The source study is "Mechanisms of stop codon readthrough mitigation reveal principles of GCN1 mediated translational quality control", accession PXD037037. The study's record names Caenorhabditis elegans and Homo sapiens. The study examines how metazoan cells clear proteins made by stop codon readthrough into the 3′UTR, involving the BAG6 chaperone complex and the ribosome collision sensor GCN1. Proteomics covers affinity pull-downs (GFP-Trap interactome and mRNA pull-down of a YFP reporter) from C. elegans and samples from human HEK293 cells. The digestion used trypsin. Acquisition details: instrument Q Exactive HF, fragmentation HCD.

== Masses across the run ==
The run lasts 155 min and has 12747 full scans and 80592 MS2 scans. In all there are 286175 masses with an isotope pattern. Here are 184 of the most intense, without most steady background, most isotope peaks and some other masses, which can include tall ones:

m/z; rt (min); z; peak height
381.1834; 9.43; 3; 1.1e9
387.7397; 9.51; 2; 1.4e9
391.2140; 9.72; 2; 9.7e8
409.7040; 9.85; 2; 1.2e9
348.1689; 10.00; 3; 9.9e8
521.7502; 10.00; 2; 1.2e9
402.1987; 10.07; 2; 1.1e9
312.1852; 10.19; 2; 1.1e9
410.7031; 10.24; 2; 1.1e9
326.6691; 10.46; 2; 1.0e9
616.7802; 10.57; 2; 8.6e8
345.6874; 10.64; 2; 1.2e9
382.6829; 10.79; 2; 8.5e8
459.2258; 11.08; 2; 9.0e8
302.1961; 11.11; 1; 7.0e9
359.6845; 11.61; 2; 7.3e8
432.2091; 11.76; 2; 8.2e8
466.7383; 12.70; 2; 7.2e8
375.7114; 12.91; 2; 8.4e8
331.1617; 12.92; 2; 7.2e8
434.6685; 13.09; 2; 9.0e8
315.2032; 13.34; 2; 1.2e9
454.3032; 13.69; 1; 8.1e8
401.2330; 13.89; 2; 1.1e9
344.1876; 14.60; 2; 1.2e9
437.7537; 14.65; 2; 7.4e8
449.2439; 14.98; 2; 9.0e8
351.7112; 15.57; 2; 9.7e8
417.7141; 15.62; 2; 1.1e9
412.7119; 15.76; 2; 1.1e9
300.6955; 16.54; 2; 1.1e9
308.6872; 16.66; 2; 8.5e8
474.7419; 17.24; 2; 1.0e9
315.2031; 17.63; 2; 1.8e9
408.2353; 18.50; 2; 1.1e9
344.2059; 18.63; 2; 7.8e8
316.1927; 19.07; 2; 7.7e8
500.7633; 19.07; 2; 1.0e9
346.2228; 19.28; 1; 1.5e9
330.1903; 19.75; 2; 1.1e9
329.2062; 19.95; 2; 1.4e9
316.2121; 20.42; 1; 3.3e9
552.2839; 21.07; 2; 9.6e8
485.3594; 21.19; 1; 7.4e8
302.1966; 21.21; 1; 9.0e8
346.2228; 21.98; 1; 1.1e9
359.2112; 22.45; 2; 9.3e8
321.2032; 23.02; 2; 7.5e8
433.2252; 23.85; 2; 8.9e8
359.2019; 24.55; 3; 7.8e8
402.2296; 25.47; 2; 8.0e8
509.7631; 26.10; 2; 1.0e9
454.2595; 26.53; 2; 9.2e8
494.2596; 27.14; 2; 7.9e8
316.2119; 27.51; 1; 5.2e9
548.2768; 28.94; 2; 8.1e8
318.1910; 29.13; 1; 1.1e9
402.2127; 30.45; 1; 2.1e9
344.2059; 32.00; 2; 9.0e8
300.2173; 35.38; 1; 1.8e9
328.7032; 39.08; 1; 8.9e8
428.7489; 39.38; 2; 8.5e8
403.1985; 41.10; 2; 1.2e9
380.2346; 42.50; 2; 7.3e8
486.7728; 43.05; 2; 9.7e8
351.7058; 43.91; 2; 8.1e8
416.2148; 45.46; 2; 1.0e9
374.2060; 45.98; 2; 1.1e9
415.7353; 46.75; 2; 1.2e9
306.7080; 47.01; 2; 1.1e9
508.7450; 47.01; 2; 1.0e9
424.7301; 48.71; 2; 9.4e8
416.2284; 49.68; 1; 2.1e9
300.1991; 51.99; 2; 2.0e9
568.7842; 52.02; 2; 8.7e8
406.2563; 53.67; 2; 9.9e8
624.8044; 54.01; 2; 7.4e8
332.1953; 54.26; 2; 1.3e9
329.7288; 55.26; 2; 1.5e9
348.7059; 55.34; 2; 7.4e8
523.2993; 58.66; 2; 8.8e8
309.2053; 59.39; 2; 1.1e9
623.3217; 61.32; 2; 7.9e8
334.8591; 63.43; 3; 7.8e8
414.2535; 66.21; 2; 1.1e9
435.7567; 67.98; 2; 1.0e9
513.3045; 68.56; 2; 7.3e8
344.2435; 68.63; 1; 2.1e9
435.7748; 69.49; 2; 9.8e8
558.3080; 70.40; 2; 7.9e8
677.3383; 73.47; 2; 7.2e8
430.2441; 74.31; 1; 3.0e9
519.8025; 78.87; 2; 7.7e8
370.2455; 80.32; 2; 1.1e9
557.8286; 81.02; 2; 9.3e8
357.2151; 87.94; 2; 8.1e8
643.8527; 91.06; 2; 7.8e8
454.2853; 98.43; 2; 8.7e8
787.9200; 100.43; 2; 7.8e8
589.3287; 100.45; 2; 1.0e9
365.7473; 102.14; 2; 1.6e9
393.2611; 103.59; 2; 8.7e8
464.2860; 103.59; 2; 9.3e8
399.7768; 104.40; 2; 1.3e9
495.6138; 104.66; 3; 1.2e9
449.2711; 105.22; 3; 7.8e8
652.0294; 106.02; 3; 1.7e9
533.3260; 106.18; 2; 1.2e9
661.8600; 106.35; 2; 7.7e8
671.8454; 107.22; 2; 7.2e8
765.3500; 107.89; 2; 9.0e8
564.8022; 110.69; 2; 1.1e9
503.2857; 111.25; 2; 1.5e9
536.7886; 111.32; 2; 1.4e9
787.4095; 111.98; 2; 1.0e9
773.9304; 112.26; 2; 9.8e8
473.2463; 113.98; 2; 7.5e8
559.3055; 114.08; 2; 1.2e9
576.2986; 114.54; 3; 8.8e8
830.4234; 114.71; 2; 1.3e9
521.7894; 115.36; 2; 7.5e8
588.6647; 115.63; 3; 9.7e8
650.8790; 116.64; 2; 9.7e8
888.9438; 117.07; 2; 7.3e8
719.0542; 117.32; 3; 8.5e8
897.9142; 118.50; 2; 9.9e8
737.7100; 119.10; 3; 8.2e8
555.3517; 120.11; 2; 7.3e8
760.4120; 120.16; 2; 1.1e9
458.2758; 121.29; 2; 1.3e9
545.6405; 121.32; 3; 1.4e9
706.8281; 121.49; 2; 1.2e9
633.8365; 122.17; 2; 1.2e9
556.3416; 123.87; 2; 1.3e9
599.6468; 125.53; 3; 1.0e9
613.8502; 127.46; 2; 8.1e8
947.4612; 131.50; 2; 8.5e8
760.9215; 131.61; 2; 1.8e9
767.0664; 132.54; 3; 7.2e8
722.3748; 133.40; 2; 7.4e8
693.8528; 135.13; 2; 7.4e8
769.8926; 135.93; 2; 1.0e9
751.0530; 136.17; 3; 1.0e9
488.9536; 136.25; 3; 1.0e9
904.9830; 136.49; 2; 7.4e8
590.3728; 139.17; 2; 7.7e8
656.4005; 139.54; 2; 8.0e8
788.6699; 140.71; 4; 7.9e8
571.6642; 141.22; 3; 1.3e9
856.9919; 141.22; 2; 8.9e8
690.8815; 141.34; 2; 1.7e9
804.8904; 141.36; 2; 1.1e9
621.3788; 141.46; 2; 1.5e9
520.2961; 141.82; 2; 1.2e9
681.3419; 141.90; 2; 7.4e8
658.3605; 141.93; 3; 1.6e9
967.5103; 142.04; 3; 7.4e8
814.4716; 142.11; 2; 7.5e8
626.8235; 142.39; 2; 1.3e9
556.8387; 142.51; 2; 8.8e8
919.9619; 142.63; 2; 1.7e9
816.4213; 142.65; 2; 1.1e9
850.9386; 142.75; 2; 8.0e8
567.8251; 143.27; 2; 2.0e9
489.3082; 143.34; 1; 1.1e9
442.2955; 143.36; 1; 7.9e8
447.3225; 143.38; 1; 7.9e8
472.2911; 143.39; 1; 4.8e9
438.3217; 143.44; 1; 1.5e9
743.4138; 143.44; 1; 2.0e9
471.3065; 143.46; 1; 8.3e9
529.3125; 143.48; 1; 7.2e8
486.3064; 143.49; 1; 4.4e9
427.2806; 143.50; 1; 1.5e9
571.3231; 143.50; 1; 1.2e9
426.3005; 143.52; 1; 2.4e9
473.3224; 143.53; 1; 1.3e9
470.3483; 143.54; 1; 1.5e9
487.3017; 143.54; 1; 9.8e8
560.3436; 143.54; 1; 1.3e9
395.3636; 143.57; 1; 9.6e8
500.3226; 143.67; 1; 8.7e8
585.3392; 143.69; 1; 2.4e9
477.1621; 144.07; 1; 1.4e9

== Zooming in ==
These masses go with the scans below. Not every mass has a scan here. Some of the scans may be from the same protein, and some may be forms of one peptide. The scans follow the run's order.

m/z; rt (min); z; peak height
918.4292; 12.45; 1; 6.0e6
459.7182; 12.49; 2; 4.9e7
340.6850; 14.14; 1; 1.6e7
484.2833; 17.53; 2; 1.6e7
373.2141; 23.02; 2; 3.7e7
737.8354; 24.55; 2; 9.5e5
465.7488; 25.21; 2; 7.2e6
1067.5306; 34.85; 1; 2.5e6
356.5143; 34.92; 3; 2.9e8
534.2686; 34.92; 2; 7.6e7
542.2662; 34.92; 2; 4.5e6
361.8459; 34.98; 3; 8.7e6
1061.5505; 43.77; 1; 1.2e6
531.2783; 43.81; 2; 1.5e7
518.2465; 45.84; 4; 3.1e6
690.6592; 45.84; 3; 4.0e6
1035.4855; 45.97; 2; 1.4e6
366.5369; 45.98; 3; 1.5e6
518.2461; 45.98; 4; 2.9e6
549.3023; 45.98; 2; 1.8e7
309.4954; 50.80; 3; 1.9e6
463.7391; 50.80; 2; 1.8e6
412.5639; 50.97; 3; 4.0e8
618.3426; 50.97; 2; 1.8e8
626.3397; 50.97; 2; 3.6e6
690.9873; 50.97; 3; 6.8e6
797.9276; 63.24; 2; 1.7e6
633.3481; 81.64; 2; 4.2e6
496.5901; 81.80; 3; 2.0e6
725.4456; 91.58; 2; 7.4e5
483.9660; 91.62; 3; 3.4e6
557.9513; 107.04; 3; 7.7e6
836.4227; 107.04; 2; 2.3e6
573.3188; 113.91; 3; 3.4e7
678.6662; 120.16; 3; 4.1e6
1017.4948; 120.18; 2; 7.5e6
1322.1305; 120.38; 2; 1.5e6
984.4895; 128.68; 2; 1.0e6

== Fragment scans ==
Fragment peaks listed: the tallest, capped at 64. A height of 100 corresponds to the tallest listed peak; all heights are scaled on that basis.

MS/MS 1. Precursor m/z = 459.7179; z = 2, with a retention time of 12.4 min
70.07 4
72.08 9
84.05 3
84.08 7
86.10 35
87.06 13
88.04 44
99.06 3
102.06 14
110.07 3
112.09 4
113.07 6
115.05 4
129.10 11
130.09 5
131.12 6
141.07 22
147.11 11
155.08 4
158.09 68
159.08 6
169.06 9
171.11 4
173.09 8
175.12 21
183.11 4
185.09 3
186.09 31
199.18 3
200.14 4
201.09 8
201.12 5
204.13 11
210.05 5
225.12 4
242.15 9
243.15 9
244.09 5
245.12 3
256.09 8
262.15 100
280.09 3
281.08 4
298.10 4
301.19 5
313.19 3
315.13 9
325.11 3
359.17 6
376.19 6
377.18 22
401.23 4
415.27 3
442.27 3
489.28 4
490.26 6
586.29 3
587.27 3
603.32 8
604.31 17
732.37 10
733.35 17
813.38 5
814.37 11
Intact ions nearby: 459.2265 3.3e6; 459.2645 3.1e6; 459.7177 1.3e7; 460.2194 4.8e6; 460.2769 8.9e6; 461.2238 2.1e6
Potential peptides: {"NAENIN(deam)SR": "fairly high"}
Ions assigned:
262.15	y2
158.09	a2
86.10	L/I immonium
186.09	b2
377.18	y3
175.12	y1
604.31	y5
733.35	y6
102.06	E immonium
87.06	a1
315.13	b3
169.06	b2-NH3
173.09	internal AE-CO
201.09	internal AE
490.26	y4
359.17	y3-H2O
244.09	internal EN
298.10	b3-NH3
112.09	R-NH3 immonium
587.27	y5-NH3
245.12	y2-NH3
586.29	y5-H2O
84.05	E-H2O immonium

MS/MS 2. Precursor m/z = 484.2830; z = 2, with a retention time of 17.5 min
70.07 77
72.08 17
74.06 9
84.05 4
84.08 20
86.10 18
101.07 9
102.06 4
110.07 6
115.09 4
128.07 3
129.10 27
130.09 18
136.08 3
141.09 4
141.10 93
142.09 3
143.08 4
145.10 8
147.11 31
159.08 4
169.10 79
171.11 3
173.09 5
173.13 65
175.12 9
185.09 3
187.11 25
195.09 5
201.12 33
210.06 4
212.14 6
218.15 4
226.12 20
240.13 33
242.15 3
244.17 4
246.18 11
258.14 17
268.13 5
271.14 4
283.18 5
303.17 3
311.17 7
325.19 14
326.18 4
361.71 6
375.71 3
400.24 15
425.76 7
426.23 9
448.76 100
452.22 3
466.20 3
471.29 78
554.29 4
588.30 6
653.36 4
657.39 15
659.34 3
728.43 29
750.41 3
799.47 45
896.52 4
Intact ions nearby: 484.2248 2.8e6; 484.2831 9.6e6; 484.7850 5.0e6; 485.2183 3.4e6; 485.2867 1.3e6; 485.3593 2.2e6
Potential peptides: {"APAAK(cm)PQVK": "medium"}
Ions assigned:
448.76	y8(2+)
141.10	a2
169.10	b2
471.29	y4
70.07	P immonium
799.47	y7
240.13	b3
147.11	y1
728.43	y6
129.10	y1-H2O
226.12	internal PQ
84.08	K-NH3 immonium
130.09	y1-NH3
72.08	V immonium
258.14	internal AK(cm)
400.24	y7(2+)
657.39	y5
325.19	internal PQV
246.18	y2
101.07	Q immonium
426.23	internal PAAK(cm)
311.17	b4
212.14	a3
283.18	a4
896.52	y8
143.08	internal AA
84.05	Q-NH3 immonium
115.09	internal AA-CO

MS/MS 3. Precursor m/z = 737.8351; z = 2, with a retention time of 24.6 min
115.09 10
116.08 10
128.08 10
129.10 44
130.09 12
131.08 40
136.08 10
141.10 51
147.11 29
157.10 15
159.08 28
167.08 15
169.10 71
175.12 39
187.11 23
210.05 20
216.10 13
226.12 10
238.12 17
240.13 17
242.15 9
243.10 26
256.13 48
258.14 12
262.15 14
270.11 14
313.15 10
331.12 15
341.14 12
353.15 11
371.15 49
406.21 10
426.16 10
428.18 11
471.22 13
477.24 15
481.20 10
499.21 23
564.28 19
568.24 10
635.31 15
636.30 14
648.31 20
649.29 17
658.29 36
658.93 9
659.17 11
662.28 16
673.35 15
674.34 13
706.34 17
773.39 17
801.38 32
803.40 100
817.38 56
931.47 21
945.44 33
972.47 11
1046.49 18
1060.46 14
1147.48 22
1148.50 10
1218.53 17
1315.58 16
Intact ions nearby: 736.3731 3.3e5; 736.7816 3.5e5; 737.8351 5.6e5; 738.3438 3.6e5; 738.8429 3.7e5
Potential peptides: {"SAPAAGATAGGDDAADR as its M+1 isotope": "very low"}
Ions assigned:
256.13	b3
131.08	a2
175.12	y1
658.29	y15(2+)
159.08	b2
1147.48	y13
649.29	y15-H2O(2+)
238.12	b3-H2O
1218.53	y14
240.13	internal APA
1315.58	y15
662.28	y6

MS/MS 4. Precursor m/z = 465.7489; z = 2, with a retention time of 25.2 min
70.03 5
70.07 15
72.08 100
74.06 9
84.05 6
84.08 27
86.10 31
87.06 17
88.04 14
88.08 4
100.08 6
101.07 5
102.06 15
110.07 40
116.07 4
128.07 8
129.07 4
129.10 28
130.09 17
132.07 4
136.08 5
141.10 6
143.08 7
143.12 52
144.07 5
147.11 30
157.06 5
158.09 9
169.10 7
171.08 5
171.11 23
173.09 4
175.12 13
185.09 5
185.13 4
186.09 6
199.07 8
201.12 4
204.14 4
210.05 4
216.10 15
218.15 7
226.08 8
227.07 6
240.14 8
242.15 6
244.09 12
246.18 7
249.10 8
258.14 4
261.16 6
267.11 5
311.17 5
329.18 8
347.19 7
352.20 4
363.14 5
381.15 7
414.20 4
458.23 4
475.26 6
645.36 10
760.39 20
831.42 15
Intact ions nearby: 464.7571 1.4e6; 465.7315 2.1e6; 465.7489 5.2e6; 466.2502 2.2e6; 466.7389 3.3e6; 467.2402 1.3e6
Potential peptides: {"VADGLQEAK": "high"}
Ions assigned:
72.08	V immonium
143.12	a2
86.10	L/I immonium
147.11	y1
129.10	y1-H2O
84.08	K-NH3 immonium
171.11	b2
760.39	y7
130.09	y1-NH3
831.42	y8
102.06	E immonium
88.04	D immonium
244.09	internal ADG
645.36	y6
329.18	y3-H2O
218.15	y2
347.19	y3
84.05	E-H2O immonium
475.26	y4
242.15	internal LQ
101.07	Q immonium
458.23	y4-NH3
414.20	internal DGLQ
258.14	a3
201.12	y2-NH3

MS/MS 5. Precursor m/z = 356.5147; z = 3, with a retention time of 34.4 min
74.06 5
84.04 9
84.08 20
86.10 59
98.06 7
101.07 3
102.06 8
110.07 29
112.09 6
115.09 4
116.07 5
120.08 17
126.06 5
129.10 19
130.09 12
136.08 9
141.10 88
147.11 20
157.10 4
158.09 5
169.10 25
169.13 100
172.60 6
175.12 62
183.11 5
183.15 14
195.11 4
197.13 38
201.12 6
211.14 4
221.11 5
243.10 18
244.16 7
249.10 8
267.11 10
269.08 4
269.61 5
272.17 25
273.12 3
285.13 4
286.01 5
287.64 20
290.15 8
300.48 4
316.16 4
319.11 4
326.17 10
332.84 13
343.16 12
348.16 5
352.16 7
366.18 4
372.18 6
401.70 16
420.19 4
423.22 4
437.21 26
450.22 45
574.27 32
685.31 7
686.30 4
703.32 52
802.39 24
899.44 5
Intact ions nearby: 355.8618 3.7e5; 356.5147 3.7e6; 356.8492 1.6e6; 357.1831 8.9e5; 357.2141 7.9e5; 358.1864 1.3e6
Potential peptides: {"APPVEHFDR": "high"}
Ions assigned:
169.13	internal PV-CO
141.10	a2
175.12	y1
703.32	y5
450.22	y7(2+)
197.13	internal PV
574.27	y4
110.07	H immonium
437.21	y3
169.10	b2
802.39	y6
287.64	y4(2+)
120.08	F immonium
401.70	y6(2+)
332.84	y8(3+)
343.16	y5-H2O(2+)
267.11	internal EH
326.17	internal PVE
84.04	E-H2O immonium
249.10	internal EH-H2O
102.06	E immonium
290.15	y2
685.31	y5-H2O
352.16	y5(2+)
112.09	R-NH3 immonium
158.09	y1-NH3
899.44	y7
686.30	y5-NH3
300.48	y7(3+)
420.19	y3-NH3
285.13	internal HF
366.18	internal VEH
195.11	internal PP
423.22	internal PPVE
273.12	y2-NH3

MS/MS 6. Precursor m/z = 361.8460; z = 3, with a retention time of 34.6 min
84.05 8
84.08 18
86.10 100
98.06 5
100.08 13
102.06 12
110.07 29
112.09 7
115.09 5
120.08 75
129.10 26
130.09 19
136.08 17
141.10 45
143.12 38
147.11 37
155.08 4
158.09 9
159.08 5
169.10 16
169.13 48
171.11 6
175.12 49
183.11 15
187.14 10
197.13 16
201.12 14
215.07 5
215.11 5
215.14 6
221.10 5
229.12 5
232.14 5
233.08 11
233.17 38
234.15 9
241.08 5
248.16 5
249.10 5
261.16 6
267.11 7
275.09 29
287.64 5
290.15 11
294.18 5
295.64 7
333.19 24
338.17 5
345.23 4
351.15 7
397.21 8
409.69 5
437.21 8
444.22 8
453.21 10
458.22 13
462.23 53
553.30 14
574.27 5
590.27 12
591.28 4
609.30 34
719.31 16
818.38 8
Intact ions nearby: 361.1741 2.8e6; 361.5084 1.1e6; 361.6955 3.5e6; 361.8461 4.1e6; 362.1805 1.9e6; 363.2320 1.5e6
Compared with scan 5, this peptide measures about 15.99 Da heavier. Recurring here: scan 5's b2, y1, y2 and y3. Shifted by that mass, divided by the ion's charge: scan 5's y4 to 590.27, y4(2+) to 295.64, y5 to 719.31, y6 to 818.38, y6(2+) to 409.69.
Potential peptides: {"APPVEH(ox)FDR": "medium"}
Ions assigned:
120.08	F immonium
175.12	y1
141.10	a2
110.07	H immonium
169.10	b2
719.31	y5
458.22	y7(2+)
102.06	E immonium
590.27	y4
290.15	y2
158.09	y1-NH3
84.05	E-H2O immonium
437.21	y3
818.38	y6
112.09	R-NH3 immonium
295.64	y4(2+)
351.15	y5-H2O(2+)
294.18	internal PPV
409.69	y6(2+)
338.17	y8(3+)

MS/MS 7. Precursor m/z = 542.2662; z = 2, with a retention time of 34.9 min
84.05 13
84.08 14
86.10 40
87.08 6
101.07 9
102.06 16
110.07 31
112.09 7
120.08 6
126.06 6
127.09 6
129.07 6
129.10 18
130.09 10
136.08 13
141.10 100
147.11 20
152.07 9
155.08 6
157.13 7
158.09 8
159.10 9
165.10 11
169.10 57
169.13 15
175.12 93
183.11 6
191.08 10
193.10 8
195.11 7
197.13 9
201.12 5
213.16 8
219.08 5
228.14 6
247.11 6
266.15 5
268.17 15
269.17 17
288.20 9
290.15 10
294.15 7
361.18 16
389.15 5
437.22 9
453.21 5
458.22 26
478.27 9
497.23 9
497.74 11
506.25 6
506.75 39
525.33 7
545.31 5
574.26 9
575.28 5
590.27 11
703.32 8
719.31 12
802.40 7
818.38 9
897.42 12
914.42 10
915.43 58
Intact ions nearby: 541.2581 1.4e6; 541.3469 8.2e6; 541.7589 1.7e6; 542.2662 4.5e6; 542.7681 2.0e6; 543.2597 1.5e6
Relative to scan 5, the neutral mass is about 16.00 Da heavier. Recurring here: that scan's b2, y1, y2 and y3. Shifted by that mass, divided by the ion's charge: scan 5's y4 to 590.27, y5 to 719.31, y6 to 818.38, y7 to 915.43, y7(2+) to 458.22.
Potential peptides: {"APPVEH(ox)FDR": "medium"}
Ions assigned:
141.10	a2
175.12	y1
915.43	y7
169.10	b2
506.75	y8(2+)
110.07	H immonium
458.22	y7(2+)
102.06	E immonium
169.13	internal PV-CO
84.05	E-H2O immonium
897.42	y7-H2O
719.31	y5
590.27	y4
497.74	y8-H2O(2+)
290.15	y2
437.22	y3
197.13	internal PV
818.38	y6
158.09	y1-NH3
112.09	R-NH3 immonium
195.11	internal PP
120.08	F immonium
266.15	b3

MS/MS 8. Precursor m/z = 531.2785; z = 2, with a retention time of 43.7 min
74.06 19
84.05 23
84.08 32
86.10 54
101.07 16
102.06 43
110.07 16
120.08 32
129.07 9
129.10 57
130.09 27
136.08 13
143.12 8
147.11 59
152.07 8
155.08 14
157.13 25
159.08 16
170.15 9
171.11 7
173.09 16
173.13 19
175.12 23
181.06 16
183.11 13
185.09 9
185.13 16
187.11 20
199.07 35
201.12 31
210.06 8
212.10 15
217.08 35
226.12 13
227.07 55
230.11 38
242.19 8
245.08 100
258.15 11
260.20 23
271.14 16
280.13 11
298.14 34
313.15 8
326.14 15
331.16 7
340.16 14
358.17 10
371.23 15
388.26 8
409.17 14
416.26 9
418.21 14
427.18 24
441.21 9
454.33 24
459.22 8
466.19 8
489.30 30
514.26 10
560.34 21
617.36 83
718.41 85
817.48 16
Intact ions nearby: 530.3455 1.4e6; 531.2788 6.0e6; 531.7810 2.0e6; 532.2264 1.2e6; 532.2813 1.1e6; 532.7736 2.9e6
Potential peptides: {"EDVTGATQLK": "high"}
Ions assigned:
245.08	b2
718.41	y7
617.36	y6
147.11	y1
129.10	y1-H2O
227.07	b2-H2O
86.10	L/I immonium
102.06	a1
230.11	internal TQ
217.08	a2
84.08	K-NH3 immonium
201.12	internal VT
489.30	y4
130.09	y1-NH3
427.18	b4-H2O
260.20	y2
84.05	E-H2O immonium
560.34	y5
74.06	T immonium
173.13	internal VT-CO
101.07	Q immonium
173.09	internal AT
817.48	y8
159.08	internal TG
326.14	b3-H2O
212.10	internal TQ-H2O
371.23	y3-NH3
155.08	internal AT-H2O
183.11	internal VT-H2O
258.15	internal VTG
358.17	internal GATQ
129.07	internal GA
388.26	y3
242.19	y2-H2O
331.16	internal TGAT

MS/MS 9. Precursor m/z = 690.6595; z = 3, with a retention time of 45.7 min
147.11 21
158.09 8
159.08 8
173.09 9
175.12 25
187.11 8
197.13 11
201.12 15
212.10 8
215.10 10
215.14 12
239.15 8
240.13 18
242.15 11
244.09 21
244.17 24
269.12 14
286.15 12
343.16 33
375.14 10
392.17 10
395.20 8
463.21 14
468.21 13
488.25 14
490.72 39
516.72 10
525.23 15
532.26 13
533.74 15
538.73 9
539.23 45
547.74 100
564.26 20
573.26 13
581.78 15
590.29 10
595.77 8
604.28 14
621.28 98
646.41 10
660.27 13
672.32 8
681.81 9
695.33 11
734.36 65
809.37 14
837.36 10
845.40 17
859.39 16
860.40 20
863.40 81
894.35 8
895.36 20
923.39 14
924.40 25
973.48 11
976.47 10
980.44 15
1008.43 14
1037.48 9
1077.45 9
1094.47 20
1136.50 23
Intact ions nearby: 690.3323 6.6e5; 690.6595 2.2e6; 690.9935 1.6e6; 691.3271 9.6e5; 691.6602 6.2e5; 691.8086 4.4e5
Potential peptides: {"TGVHHYNGNNIELGTAC(cam)GR": "high"}
Ions assigned:
547.74	b10(2+)
621.28	y6
863.40	y8
734.36	y7
539.23	b10-NH3(2+)
490.72	b9(2+)
175.12	y1
1094.47	b10
564.26	y5
240.13	b3-H2O
845.40	y8-H2O
980.44	b9
463.21	y4
604.28	b11(2+)
809.37	b7
532.26	b5
695.33	b6
375.14	y3-NH3
392.17	y3
538.73	b10-H2O(2+)
173.09	internal TA
1077.45	b10-NH3
159.08	b2
595.77	b11-NH3(2+)
395.20	b4
158.09	y1-NH3

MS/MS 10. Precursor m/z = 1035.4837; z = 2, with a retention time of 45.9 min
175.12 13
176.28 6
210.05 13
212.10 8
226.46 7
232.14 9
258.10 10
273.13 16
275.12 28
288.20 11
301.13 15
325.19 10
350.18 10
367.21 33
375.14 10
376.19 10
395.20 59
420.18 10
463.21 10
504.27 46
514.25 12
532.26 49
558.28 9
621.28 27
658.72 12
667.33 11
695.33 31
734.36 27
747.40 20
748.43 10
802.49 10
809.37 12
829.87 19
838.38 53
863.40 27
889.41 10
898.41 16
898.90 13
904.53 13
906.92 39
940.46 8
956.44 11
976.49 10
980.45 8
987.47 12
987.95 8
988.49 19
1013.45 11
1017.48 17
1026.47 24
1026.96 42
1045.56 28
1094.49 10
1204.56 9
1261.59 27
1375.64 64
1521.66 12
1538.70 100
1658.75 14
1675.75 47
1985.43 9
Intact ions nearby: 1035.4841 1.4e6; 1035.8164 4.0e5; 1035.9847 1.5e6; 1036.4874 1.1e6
Same neutral mass as scan 9, in a different charge state and at about the same time. Shared peaks include scan 9's b6, b7, b10, y1, y4, y6, y7 and y8.
Potential peptides: {"TGVHHYNGNNIELGTAC(cam)GR": "high"}
Ions assigned:
1538.70	y14
1375.64	y13
395.20	b4
838.38	y15(2+)
532.26	b5
1675.75	y15
504.27	a5
1026.96	precursor-NH3(2+)
906.92	y16(2+)
367.21	a4
695.33	b6
275.12	internal HH
734.36	y7
863.40	y8
1261.59	y12
621.28	y6
1026.47	precursor-H2O(2+)
829.87	y15-NH3(2+)
898.41	y16-NH3(2+)
273.13	internal HY-CO
301.13	internal HY
1658.75	y15-NH3
175.12	y1
514.25	b5-H2O
1521.66	y14-NH3
809.37	b7
956.44	y17(2+)
667.33	a6
976.49	y9
1094.49	b10
463.21	y4
375.14	y3-NH3
1204.56	y11
232.14	y2

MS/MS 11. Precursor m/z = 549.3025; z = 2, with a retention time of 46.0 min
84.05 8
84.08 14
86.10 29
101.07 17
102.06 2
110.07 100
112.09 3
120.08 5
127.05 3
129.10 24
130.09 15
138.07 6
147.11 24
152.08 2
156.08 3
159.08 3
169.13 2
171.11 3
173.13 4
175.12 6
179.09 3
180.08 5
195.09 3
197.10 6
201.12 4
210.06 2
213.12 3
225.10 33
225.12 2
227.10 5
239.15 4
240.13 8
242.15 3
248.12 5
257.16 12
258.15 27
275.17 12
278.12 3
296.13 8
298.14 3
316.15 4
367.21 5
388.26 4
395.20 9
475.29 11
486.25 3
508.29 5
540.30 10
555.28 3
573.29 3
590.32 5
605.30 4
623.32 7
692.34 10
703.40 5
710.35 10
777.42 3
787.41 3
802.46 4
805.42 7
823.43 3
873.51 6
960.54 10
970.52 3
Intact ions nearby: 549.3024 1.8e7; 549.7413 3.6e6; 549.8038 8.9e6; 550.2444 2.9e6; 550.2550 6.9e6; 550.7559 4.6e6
Potential peptides: {"HSAVLDSLQK": "high"}
Ions assigned:
110.07	H immonium
225.10	b2
86.10	L/I immonium
258.15	y2-NH3
147.11	y1
129.10	y1-H2O
101.07	Q immonium
130.09	y1-NH3
84.08	K-NH3 immonium
257.16	y2-H2O
275.17	y2
475.29	y4
960.54	y9
710.35	b7
692.34	b7-H2O
540.30	precursor-H2O(2+)
395.20	b4
296.13	b3
84.05	Q-NH3 immonium
805.42	b8-H2O
623.32	b6
197.10	a2
873.51	y8
590.32	y5
508.29	b5
703.40	y6
367.21	a4
201.12	internal SL
605.30	b6-H2O
388.26	y3
802.46	y7
173.13	internal SL-CO
159.08	internal SA
278.12	b3-H2O
823.43	b8
573.29	y5-NH3
171.11	internal AV
242.15	internal LQ

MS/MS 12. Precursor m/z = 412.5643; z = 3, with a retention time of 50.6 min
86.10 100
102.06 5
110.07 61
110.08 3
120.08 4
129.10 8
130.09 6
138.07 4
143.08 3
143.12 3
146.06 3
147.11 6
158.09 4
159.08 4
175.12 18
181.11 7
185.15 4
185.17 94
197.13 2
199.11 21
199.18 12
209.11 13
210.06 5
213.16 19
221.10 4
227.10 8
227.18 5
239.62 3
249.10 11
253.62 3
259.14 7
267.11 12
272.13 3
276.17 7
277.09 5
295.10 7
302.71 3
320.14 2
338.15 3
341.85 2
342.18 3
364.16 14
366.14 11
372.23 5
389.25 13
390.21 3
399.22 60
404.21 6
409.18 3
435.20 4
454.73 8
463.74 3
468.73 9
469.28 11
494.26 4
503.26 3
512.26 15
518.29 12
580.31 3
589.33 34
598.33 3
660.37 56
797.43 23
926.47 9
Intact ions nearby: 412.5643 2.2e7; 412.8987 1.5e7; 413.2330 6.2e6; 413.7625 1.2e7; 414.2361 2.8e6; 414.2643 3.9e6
Potential peptides: {"LVPEHAAELTR": "high"}
Ions assigned:
86.10	L/I immonium
185.17	a2
110.07	H immonium
399.22	y7(2+)
660.37	y6
589.33	y5
797.43	y7
199.11	internal PE-CO
213.16	b2
175.12	y1
512.26	y9(2+)
364.16	internal PEH
389.25	y3
518.29	y4
267.11	internal EH
249.10	internal EH-H2O
926.47	y8
227.10	internal PE
454.73	y8-H2O(2+)
276.17	y2
259.14	y2-NH3
372.23	y3-NH3
102.06	E immonium
158.09	y1-NH3
435.20	internal PEHA
463.74	y8(2+)
409.18	internal EHAA
390.21	y7-H2O(2+)
272.13	internal AAE
143.08	internal AA
338.15	internal EHA
342.18	y9(3+) isotope
503.26	y9-H2O(2+)
320.14	internal EHA-H2O
341.85	y9(3+)
197.13	internal VP

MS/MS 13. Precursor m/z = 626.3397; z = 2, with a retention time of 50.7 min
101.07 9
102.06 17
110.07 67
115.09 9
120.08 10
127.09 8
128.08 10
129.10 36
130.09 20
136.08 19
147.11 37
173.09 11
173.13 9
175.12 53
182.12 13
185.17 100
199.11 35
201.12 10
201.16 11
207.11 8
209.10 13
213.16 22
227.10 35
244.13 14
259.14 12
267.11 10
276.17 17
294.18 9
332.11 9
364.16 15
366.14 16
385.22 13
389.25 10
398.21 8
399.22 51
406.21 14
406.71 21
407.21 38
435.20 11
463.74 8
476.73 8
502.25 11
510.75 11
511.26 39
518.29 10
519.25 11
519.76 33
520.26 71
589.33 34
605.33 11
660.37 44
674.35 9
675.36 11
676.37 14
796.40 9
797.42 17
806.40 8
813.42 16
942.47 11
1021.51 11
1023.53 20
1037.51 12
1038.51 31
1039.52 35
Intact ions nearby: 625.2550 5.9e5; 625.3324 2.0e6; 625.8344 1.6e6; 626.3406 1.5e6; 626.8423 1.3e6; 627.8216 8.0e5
Relative to scan 12, the neutral mass is about 15.99 Da heavier. Recurring here: that scan's b2, y1, y2, y3, y4, y5 and y6. Moved by the same mass, divided by the ion's charge: scan 12's y7 to 813.42, y7(2+) to 407.21, y8 to 942.47, y9(2+) to 520.26.
Potential peptides: {"LVPEH(ox)AAELTR": "medium", "LVP(ox)EHAAELTR": "very low"}
Positional isomers that this scan does not fully resolve.
Ions assigned for the leading candidate:
185.17	a2
520.26	y9(2+)
110.07	H immonium
175.12	y1
660.37	y6
511.26	y9-H2O(2+)
407.21	y7(2+)
227.10	internal PE
199.11	internal PE-CO
1039.52	y9
589.33	y5
213.16	b2
276.17	y2
102.06	E immonium
813.42	y7
259.14	y2-NH3
942.47	y8
1021.51	y9-H2O
389.25	y3
518.29	y4
796.40	y7-NH3
398.21	y7-H2O(2+)

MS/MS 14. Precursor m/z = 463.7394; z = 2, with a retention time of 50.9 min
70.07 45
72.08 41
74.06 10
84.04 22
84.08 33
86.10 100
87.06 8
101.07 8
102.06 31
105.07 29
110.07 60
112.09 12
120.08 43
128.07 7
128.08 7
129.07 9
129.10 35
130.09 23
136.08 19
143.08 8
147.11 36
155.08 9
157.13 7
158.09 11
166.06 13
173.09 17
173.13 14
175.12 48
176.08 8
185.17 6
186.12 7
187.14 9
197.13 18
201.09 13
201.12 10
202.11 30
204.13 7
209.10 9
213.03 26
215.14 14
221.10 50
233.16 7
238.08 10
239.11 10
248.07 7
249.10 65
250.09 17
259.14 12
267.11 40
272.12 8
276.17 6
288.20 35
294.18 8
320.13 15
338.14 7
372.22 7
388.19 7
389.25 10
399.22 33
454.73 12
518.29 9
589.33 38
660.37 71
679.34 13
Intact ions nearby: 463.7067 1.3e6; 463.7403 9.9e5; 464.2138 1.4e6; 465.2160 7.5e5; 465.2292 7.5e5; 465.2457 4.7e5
Compared with scan 12, the neutral mass is about 309.21 Da lighter. The peaks in common include scan 12's y1, y2, y3, y4, y5, y6 and y7(2+).
Potential peptides: {"EHAAELTR": "high"}
Ions assigned:
86.10	L/I immonium
660.37	y6
249.10	b2-H2O
110.07	H immonium
175.12	y1
267.11	b2
589.33	y5
399.22	y7(2+)
102.06	a1
84.04	E-H2O immonium
197.13	internal LT-H2O
173.09	internal AE-CO
320.13	b3-H2O
215.14	internal LT
201.09	internal AE
259.14	y2-NH3
454.73	precursor-H2O(2+)
112.09	R-NH3 immonium
158.09	y1-NH3
74.06	T immonium
239.11	a2
389.25	y3
187.14	internal LT-CO
209.10	internal HA
518.29	y4
272.12	internal AAE
143.08	internal AA
372.22	y3-NH3
338.14	b3
276.17	y2

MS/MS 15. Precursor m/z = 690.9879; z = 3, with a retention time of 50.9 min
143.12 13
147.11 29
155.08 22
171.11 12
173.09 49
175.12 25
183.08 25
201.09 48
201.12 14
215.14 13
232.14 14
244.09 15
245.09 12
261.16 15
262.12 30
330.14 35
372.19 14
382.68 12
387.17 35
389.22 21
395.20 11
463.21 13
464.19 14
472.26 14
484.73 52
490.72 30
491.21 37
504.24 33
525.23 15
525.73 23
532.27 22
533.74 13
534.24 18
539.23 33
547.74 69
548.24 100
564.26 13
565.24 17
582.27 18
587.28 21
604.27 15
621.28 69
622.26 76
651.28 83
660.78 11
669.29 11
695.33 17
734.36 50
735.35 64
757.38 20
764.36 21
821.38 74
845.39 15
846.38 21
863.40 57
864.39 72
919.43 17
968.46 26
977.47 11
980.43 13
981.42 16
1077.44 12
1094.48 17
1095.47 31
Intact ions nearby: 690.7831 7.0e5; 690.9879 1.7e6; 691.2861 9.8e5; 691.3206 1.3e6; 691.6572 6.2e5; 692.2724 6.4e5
Potential peptides: {"TGVHHYN(deam)GNNIELGTAC(cam)GR": "low", "TGVHHYNGN(deam)NIELGTAC(cam)GR": "very low", "TGVHHYNGNN(deam)IELGTAC(cam)GR": "very low"}
Positional isomers that this scan does not fully resolve.
Ions assigned for the leading candidate:
548.24	b10(2+)
621.28	y6
863.40	y8
734.36	y7
491.21	b9(2+)
539.23	b10-H2O(2+)
1095.47	b10
175.12	y1
532.27	b5
846.38	y8-NH3
695.33	b6
981.42	b9
845.39	y8-H2O
232.14	y2
564.26	y5
463.21	y4
1077.44	b10-H2O
660.78	b12-NH3(2+)
669.29	b12(2+)
395.20	b4

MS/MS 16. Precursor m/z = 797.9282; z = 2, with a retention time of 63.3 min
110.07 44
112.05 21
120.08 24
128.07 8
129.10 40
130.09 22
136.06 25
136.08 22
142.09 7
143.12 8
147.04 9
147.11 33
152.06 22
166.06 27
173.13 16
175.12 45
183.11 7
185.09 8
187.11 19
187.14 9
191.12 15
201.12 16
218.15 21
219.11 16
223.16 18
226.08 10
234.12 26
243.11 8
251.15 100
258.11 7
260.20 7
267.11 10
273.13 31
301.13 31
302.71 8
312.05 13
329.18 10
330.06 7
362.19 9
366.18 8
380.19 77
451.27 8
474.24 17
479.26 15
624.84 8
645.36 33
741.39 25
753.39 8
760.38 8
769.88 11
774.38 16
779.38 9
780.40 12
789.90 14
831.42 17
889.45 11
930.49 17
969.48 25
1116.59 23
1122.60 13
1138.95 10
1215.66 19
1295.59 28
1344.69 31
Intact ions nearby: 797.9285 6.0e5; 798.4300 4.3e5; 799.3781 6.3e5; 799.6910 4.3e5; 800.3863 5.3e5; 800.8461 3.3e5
Against scan 4, this peptide measures about 664.36 Da heavier. Recurring here: scan 4's y1, y2, y6, y7 and y8.
Potential peptides: {"LHEVK(cm)VADGLQEAK": "medium"}
Ions assigned:
251.15	b2
380.19	b3
110.07	H immonium
129.10	y1-H2O
147.11	y1
645.36	y6
1344.69	y12
741.39	y13(2+)
1116.59	y10
130.09	y1-NH3
218.15	y2
1215.66	y11
223.16	a2
930.49	y9
831.42	y8
201.12	y2-NH3
479.26	b4
329.18	y3-H2O
267.11	internal HE
362.19	b3-H2O
366.18	internal HEV
760.38	y7
451.27	a4
258.11	internal QE

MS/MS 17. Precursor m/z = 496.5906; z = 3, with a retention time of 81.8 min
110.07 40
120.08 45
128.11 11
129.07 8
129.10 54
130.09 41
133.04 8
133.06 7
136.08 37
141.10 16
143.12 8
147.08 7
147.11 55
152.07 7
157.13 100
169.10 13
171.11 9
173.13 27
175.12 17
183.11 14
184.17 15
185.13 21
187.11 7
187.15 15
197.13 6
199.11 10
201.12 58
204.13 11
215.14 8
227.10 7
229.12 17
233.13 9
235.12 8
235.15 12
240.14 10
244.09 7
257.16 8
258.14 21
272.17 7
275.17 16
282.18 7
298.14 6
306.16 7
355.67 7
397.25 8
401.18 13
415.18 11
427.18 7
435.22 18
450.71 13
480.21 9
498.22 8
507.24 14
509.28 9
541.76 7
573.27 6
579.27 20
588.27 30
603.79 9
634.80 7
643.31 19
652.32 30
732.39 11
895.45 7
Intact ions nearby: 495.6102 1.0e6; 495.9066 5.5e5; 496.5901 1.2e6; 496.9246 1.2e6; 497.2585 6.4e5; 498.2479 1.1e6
Potential peptides: {"ALPAHSAVLDSLQK, carrying a calcium ion in place of two protons (+37.947 Da) at an undetermined site": "low"}
Ions assigned:
157.13	a2
147.11	y1
129.10	y1-H2O
130.09	y1-NH3
110.07	H immonium
652.32	y12(2+)
258.14	y2-NH3
185.13	b2
643.31	y12-H2O(2+)
435.22	y12(3+)
275.17	y2
507.24	b10(2+)
603.79	y11(2+)
257.16	y2-H2O
282.18	b3
541.76	b11-H2O(2+)
306.16	internal PAH

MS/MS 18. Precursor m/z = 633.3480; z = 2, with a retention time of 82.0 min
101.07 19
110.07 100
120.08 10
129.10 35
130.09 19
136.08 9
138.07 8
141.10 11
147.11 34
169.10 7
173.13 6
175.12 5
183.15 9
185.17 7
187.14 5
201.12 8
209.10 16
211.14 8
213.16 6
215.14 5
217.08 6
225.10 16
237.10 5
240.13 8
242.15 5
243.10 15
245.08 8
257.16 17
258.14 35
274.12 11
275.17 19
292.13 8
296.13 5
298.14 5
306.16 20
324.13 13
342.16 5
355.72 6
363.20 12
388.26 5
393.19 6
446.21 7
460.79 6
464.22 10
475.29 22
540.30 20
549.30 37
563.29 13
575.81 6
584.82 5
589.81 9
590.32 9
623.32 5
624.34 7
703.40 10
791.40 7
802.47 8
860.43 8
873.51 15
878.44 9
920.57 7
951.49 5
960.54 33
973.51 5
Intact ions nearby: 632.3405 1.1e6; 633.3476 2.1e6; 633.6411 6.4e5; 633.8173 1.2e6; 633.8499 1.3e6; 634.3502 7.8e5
Relative to scan 11, this peptide measures about 168.09 Da heavier. Recurring here: scan 11's y2, y3, y4, y5, y6, y7, y8 and y9. Shifted by that mass: that scan's b2 to 393.19 (b4 here), b3 to 464.22 (b5 here), b4 to 563.29 (b6 here), b6 to 791.40 (b8 here), b7 to 878.44 (b9 here).
Potential peptides: {"PAHSAVLDSLQK": "high"}
Ions assigned:
110.07	H immonium
549.30	y10(2+)
258.14	y2-NH3
129.10	y1-H2O
147.11	y1
960.54	y9
475.29	y4
306.16	b3
540.30	y10-H2O(2+)
101.07	Q immonium
275.17	y2
130.09	y1-NH3
257.16	y2-H2O
225.10	internal HS
209.10	internal AH
873.51	y8
563.29	b6
141.10	a2
464.22	b5
703.40	y6
590.32	y5
878.44	b9
802.47	y7
201.12	internal SL
860.43	b9-H2O
791.40	b8
169.10	b2
446.21	b5-H2O
624.34	precursor-H2O(2+)
185.17	internal VL-CO
393.19	b4
575.81	y11-H2O(2+)
173.13	internal SL-CO
213.16	internal VL
973.51	b10-H2O
388.26	y3
584.82	y11(2+)
296.13	internal AHS
242.15	internal LQ

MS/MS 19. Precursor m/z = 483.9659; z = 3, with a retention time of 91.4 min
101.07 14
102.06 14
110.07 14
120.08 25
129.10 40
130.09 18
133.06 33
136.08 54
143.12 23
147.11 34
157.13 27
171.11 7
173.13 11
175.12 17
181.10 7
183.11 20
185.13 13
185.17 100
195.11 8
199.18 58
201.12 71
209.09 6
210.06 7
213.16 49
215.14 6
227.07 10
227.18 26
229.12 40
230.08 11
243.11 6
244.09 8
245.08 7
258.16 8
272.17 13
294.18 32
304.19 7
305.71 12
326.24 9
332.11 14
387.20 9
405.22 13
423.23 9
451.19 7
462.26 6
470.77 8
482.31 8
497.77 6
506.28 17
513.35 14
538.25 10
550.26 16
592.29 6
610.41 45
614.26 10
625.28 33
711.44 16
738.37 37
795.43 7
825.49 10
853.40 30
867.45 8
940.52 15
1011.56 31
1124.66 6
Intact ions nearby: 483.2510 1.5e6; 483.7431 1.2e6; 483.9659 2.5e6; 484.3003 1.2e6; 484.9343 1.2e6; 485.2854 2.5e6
Potential peptides: {"LVIIAN(deam)NTPPLRK": "fairly high", "LVIIANN(deam)TPPLRK": "very low"}
Positional isomers that this scan does not fully resolve.
Ions assigned for the leading candidate:
185.17	a2
213.16	b2
610.41	y5
129.10	y1-H2O
147.11	y1
1011.56	y9
130.09	y1-NH3
506.28	y9(2+)
940.52	y8
513.35	y4
305.71	y5(2+)
825.49	y7
326.24	b3
470.77	y8(2+)
497.77	y9-NH3(2+)

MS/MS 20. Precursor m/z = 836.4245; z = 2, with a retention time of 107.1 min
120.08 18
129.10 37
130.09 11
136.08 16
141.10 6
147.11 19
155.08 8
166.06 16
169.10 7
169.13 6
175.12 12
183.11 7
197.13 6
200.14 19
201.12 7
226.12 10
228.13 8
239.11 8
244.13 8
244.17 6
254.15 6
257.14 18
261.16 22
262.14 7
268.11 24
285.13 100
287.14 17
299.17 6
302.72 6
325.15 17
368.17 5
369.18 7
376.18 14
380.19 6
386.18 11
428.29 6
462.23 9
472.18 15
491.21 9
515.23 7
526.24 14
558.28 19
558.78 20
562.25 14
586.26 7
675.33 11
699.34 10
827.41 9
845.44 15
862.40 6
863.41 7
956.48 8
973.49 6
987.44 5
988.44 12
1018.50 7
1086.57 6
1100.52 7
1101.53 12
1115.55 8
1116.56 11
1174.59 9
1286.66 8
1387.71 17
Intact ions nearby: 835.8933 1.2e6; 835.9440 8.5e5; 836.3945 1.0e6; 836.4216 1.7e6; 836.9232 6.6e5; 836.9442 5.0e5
Potential peptides: {"FHTEALQGLLADDNK": "high"}
Ions assigned:
285.13	b2
129.10	y1-H2O
261.16	y2
147.11	y1
257.14	a2
120.08	F immonium
1387.71	y13
845.44	y8
376.18	y3
562.25	y5
386.18	b3
675.33	y6
130.09	y1-NH3
699.34	b6
827.41	b7
491.21	y4
1286.66	y12
244.13	y2-NH3
239.11	internal HT
956.48	y9-NH3
515.23	b4
586.26	b5
299.17	internal LQG
1086.57	y10
973.49	y9
368.17	b3-H2O

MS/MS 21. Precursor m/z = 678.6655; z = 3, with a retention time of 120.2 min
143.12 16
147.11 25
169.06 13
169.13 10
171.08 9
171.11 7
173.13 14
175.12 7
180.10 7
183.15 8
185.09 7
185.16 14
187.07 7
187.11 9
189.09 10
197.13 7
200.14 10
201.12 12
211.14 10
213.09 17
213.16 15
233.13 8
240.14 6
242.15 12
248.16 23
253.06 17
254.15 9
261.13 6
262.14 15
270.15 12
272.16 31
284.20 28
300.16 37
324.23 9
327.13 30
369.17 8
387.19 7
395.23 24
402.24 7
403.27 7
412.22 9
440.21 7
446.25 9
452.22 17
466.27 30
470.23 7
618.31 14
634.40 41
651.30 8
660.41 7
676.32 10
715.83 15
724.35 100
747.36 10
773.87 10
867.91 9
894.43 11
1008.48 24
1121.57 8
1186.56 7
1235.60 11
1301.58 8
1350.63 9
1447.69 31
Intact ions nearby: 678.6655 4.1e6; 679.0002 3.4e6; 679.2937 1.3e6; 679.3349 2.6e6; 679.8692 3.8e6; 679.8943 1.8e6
Potential peptides: {"(ac)-SGLSTVPDNINFAREEDK": "high"}
Ions assigned:
724.35	y12(2+)
300.16	b3
272.16	a3
1447.69	y12
327.13	internal PDN
147.11	y1
1008.48	y8
213.09	internal PD
143.12	internal GL-CO
715.83	y12-NH3(2+)
262.14	y2
618.31	y10(2+)
173.13	internal LS-CO
169.06	b2-H2O
201.12	internal LS
894.43	y7
1235.60	y10
169.13	internal VP-CO
773.87	y13(2+)
747.36	y6
189.09	internal ST
676.32	y5
867.91	y15(2+)
171.08	internal ST-H2O
1350.63	y11
1121.57	y9
369.17	b4-H2O
185.09	internal PD-CO
440.21	internal PDNI
470.23	b5-H2O
171.11	internal GL
187.07	b2
387.19	b4
197.13	internal VP

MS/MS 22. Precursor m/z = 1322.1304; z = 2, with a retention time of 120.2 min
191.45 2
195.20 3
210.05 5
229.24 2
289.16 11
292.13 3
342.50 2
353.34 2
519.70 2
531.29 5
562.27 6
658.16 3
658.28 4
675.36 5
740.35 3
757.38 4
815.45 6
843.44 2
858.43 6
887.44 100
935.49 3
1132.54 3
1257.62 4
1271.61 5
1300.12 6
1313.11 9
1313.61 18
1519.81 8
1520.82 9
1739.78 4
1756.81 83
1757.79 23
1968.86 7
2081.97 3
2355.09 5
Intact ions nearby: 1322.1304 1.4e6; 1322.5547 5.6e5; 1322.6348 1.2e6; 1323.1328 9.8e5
Potential peptides: {"YQNRIPDPC(cam)N(deam)IGLNETPEIENR": "low", "YQNRIPDPC(cam)NIGLN(deam)ETPEIENR": "very low"}
Positional isomers that this scan does not fully resolve.
Ions assigned for the leading candidate:
887.44	b7
1756.81	y15
1313.61	precursor-NH3(2+)
289.16	y2
1313.11	precursor-H2O(2+)
1968.86	y17
562.27	b4
858.43	y7
531.29	y4
675.36	b5
2355.09	b20
1271.61	y11
1739.78	y15-NH3
757.38	y6
2081.97	y18
292.13	b2
740.35	y6-NH3

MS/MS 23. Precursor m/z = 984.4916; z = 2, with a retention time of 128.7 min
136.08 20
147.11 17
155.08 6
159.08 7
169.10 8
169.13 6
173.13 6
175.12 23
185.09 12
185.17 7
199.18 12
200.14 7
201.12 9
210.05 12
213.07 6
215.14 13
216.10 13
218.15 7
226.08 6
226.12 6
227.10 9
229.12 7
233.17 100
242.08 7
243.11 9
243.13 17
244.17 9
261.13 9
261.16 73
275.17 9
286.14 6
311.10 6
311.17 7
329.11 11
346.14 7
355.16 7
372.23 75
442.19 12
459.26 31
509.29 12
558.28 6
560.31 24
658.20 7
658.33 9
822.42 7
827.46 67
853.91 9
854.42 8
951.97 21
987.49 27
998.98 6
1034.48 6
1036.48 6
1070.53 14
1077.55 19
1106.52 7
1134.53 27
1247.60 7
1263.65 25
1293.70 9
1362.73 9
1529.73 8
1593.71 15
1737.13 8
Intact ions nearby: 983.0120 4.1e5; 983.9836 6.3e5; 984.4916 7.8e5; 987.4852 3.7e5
Potential peptides: {"FILN(deam)GSSIM(ox)C(cam)PGLTSPGAK as its M+1 isotope": "fairly high"}
Ions assigned:
233.17	a2
372.23	y4
261.16	b2
827.46	y9
459.26	y5
987.49	y10
1134.53	y11
560.31	y6
147.11	y1
1593.71	y16
1070.53	y11-CH4SO
215.14	internal LT
185.09	internal SP
201.12	y2-NH3
261.13	internal IM(ox)
853.91	y17(2+)
275.17	y3
1529.73	y16-CH4SO
218.15	y2
1247.60	y12
200.14	y2-H2O
229.12	internal LN(deam)
155.08	internal PG
226.12	internal PGA
286.14	internal LN(deam)G

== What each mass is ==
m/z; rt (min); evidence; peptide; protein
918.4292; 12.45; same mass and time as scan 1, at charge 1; NAENIN(deam)SR; rpl-30
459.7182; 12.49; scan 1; NAENIN(deam)SR; rpl-30
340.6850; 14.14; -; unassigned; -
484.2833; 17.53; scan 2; APAAK(cm)PQVK (uncertain); rpl-30, if the peptide is right
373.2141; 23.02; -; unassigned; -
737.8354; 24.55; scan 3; SAPAAGATAGGDDAADR as its M+1 isotope (only a guess); erfa-1, if the peptide is right
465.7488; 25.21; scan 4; VADGLQEAK; atp-5
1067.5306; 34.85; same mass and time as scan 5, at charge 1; APPVEHFDR; atp-5
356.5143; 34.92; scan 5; APPVEHFDR; atp-5
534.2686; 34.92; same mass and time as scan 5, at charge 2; APPVEHFDR; atp-5
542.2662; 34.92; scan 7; APPVEH(ox)FDR (uncertain); atp-5, if the peptide is right
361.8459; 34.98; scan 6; APPVEH(ox)FDR (uncertain); atp-5, if the peptide is right
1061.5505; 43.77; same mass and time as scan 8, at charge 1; EDVTGATQLK; C11D2.7
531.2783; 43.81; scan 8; EDVTGATQLK; C11D2.7
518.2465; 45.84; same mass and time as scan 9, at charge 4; TGVHHYNGNNIELGTAC(cam)GR; rpl-30
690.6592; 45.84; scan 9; TGVHHYNGNNIELGTAC(cam)GR; rpl-30
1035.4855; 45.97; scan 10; TGVHHYNGNNIELGTAC(cam)GR; rpl-30
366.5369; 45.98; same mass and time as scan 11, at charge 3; HSAVLDSLQK; atp-5
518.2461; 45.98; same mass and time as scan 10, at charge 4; TGVHHYNGNNIELGTAC(cam)GR; rpl-30
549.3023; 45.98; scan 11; HSAVLDSLQK; atp-5
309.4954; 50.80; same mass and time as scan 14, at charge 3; EHAAELTR; atp-5
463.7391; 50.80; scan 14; EHAAELTR; atp-5
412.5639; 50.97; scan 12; LVPEHAAELTR; atp-5
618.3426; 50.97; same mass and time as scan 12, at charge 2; LVPEHAAELTR; atp-5
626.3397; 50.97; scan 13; LVPEH(ox)AAELTR (uncertain); atp-5, if the peptide is right
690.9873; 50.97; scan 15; TGVHHYN(deam)GNNIELGTAC(cam)GR (only a guess); rpl-30, if the peptide is right
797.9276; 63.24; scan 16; LHEVK(cm)VADGLQEAK (uncertain); atp-5, if the peptide is right
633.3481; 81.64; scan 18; PAHSAVLDSLQK; atp-5
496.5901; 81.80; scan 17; ALPAHSAVLDSLQK with a calcium ion in place of two protons (+37.947 Da) (unlocalised) (only a guess); atp-5, if the peptide is right
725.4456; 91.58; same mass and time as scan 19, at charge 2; LVIIAN(deam)NTPPLRK (site uncertain); rpl-30
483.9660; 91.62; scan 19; LVIIAN(deam)NTPPLRK (site uncertain); rpl-30
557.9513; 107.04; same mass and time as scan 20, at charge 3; FHTEALQGLLADDNK; erfa-1
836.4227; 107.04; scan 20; FHTEALQGLLADDNK; erfa-1
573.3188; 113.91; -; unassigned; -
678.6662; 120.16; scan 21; (ac)-SGLSTVPDNINFAREEDK; iars-1
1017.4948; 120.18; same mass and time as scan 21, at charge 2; (ac)-SGLSTVPDNINFAREEDK; iars-1
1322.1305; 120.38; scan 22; YQNRIPDPC(cam)N(deam)IGLNETPEIENR (uncertain); atp-5, if the peptide is right
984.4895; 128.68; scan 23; FILN(deam)GSSIM(ox)C(cam)PGLTSPGAK as its M+1 isotope; C11D2.7

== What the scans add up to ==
- Scans 1, 9, 10 and 19: 3 peptides of Large ribosomal subunit protein eL30 (rpl-30, Q9XWS4). These scans cover residues 12-19, 47-59 and 71-89 of its 115 residues. Scans 2 and 15 may belong here too.
- Scans 4, 5, 11, 12, 14 and 18: 6 peptides of ATP synthase subunit d, mitochondrial (atp-5, Q17763). These scans cover residues 22-32, 64-75, 113-121 and 130-138 of its 191 residues. Scans 6, 7, 13, 16, 17 and 22 may belong here too.
- Scans 8 and 23: 2 peptides of PUA domain-containing protein (C11D2.7, Q8MXH7). These scans cover residues 9-18 and 105-123 of its 185 residues.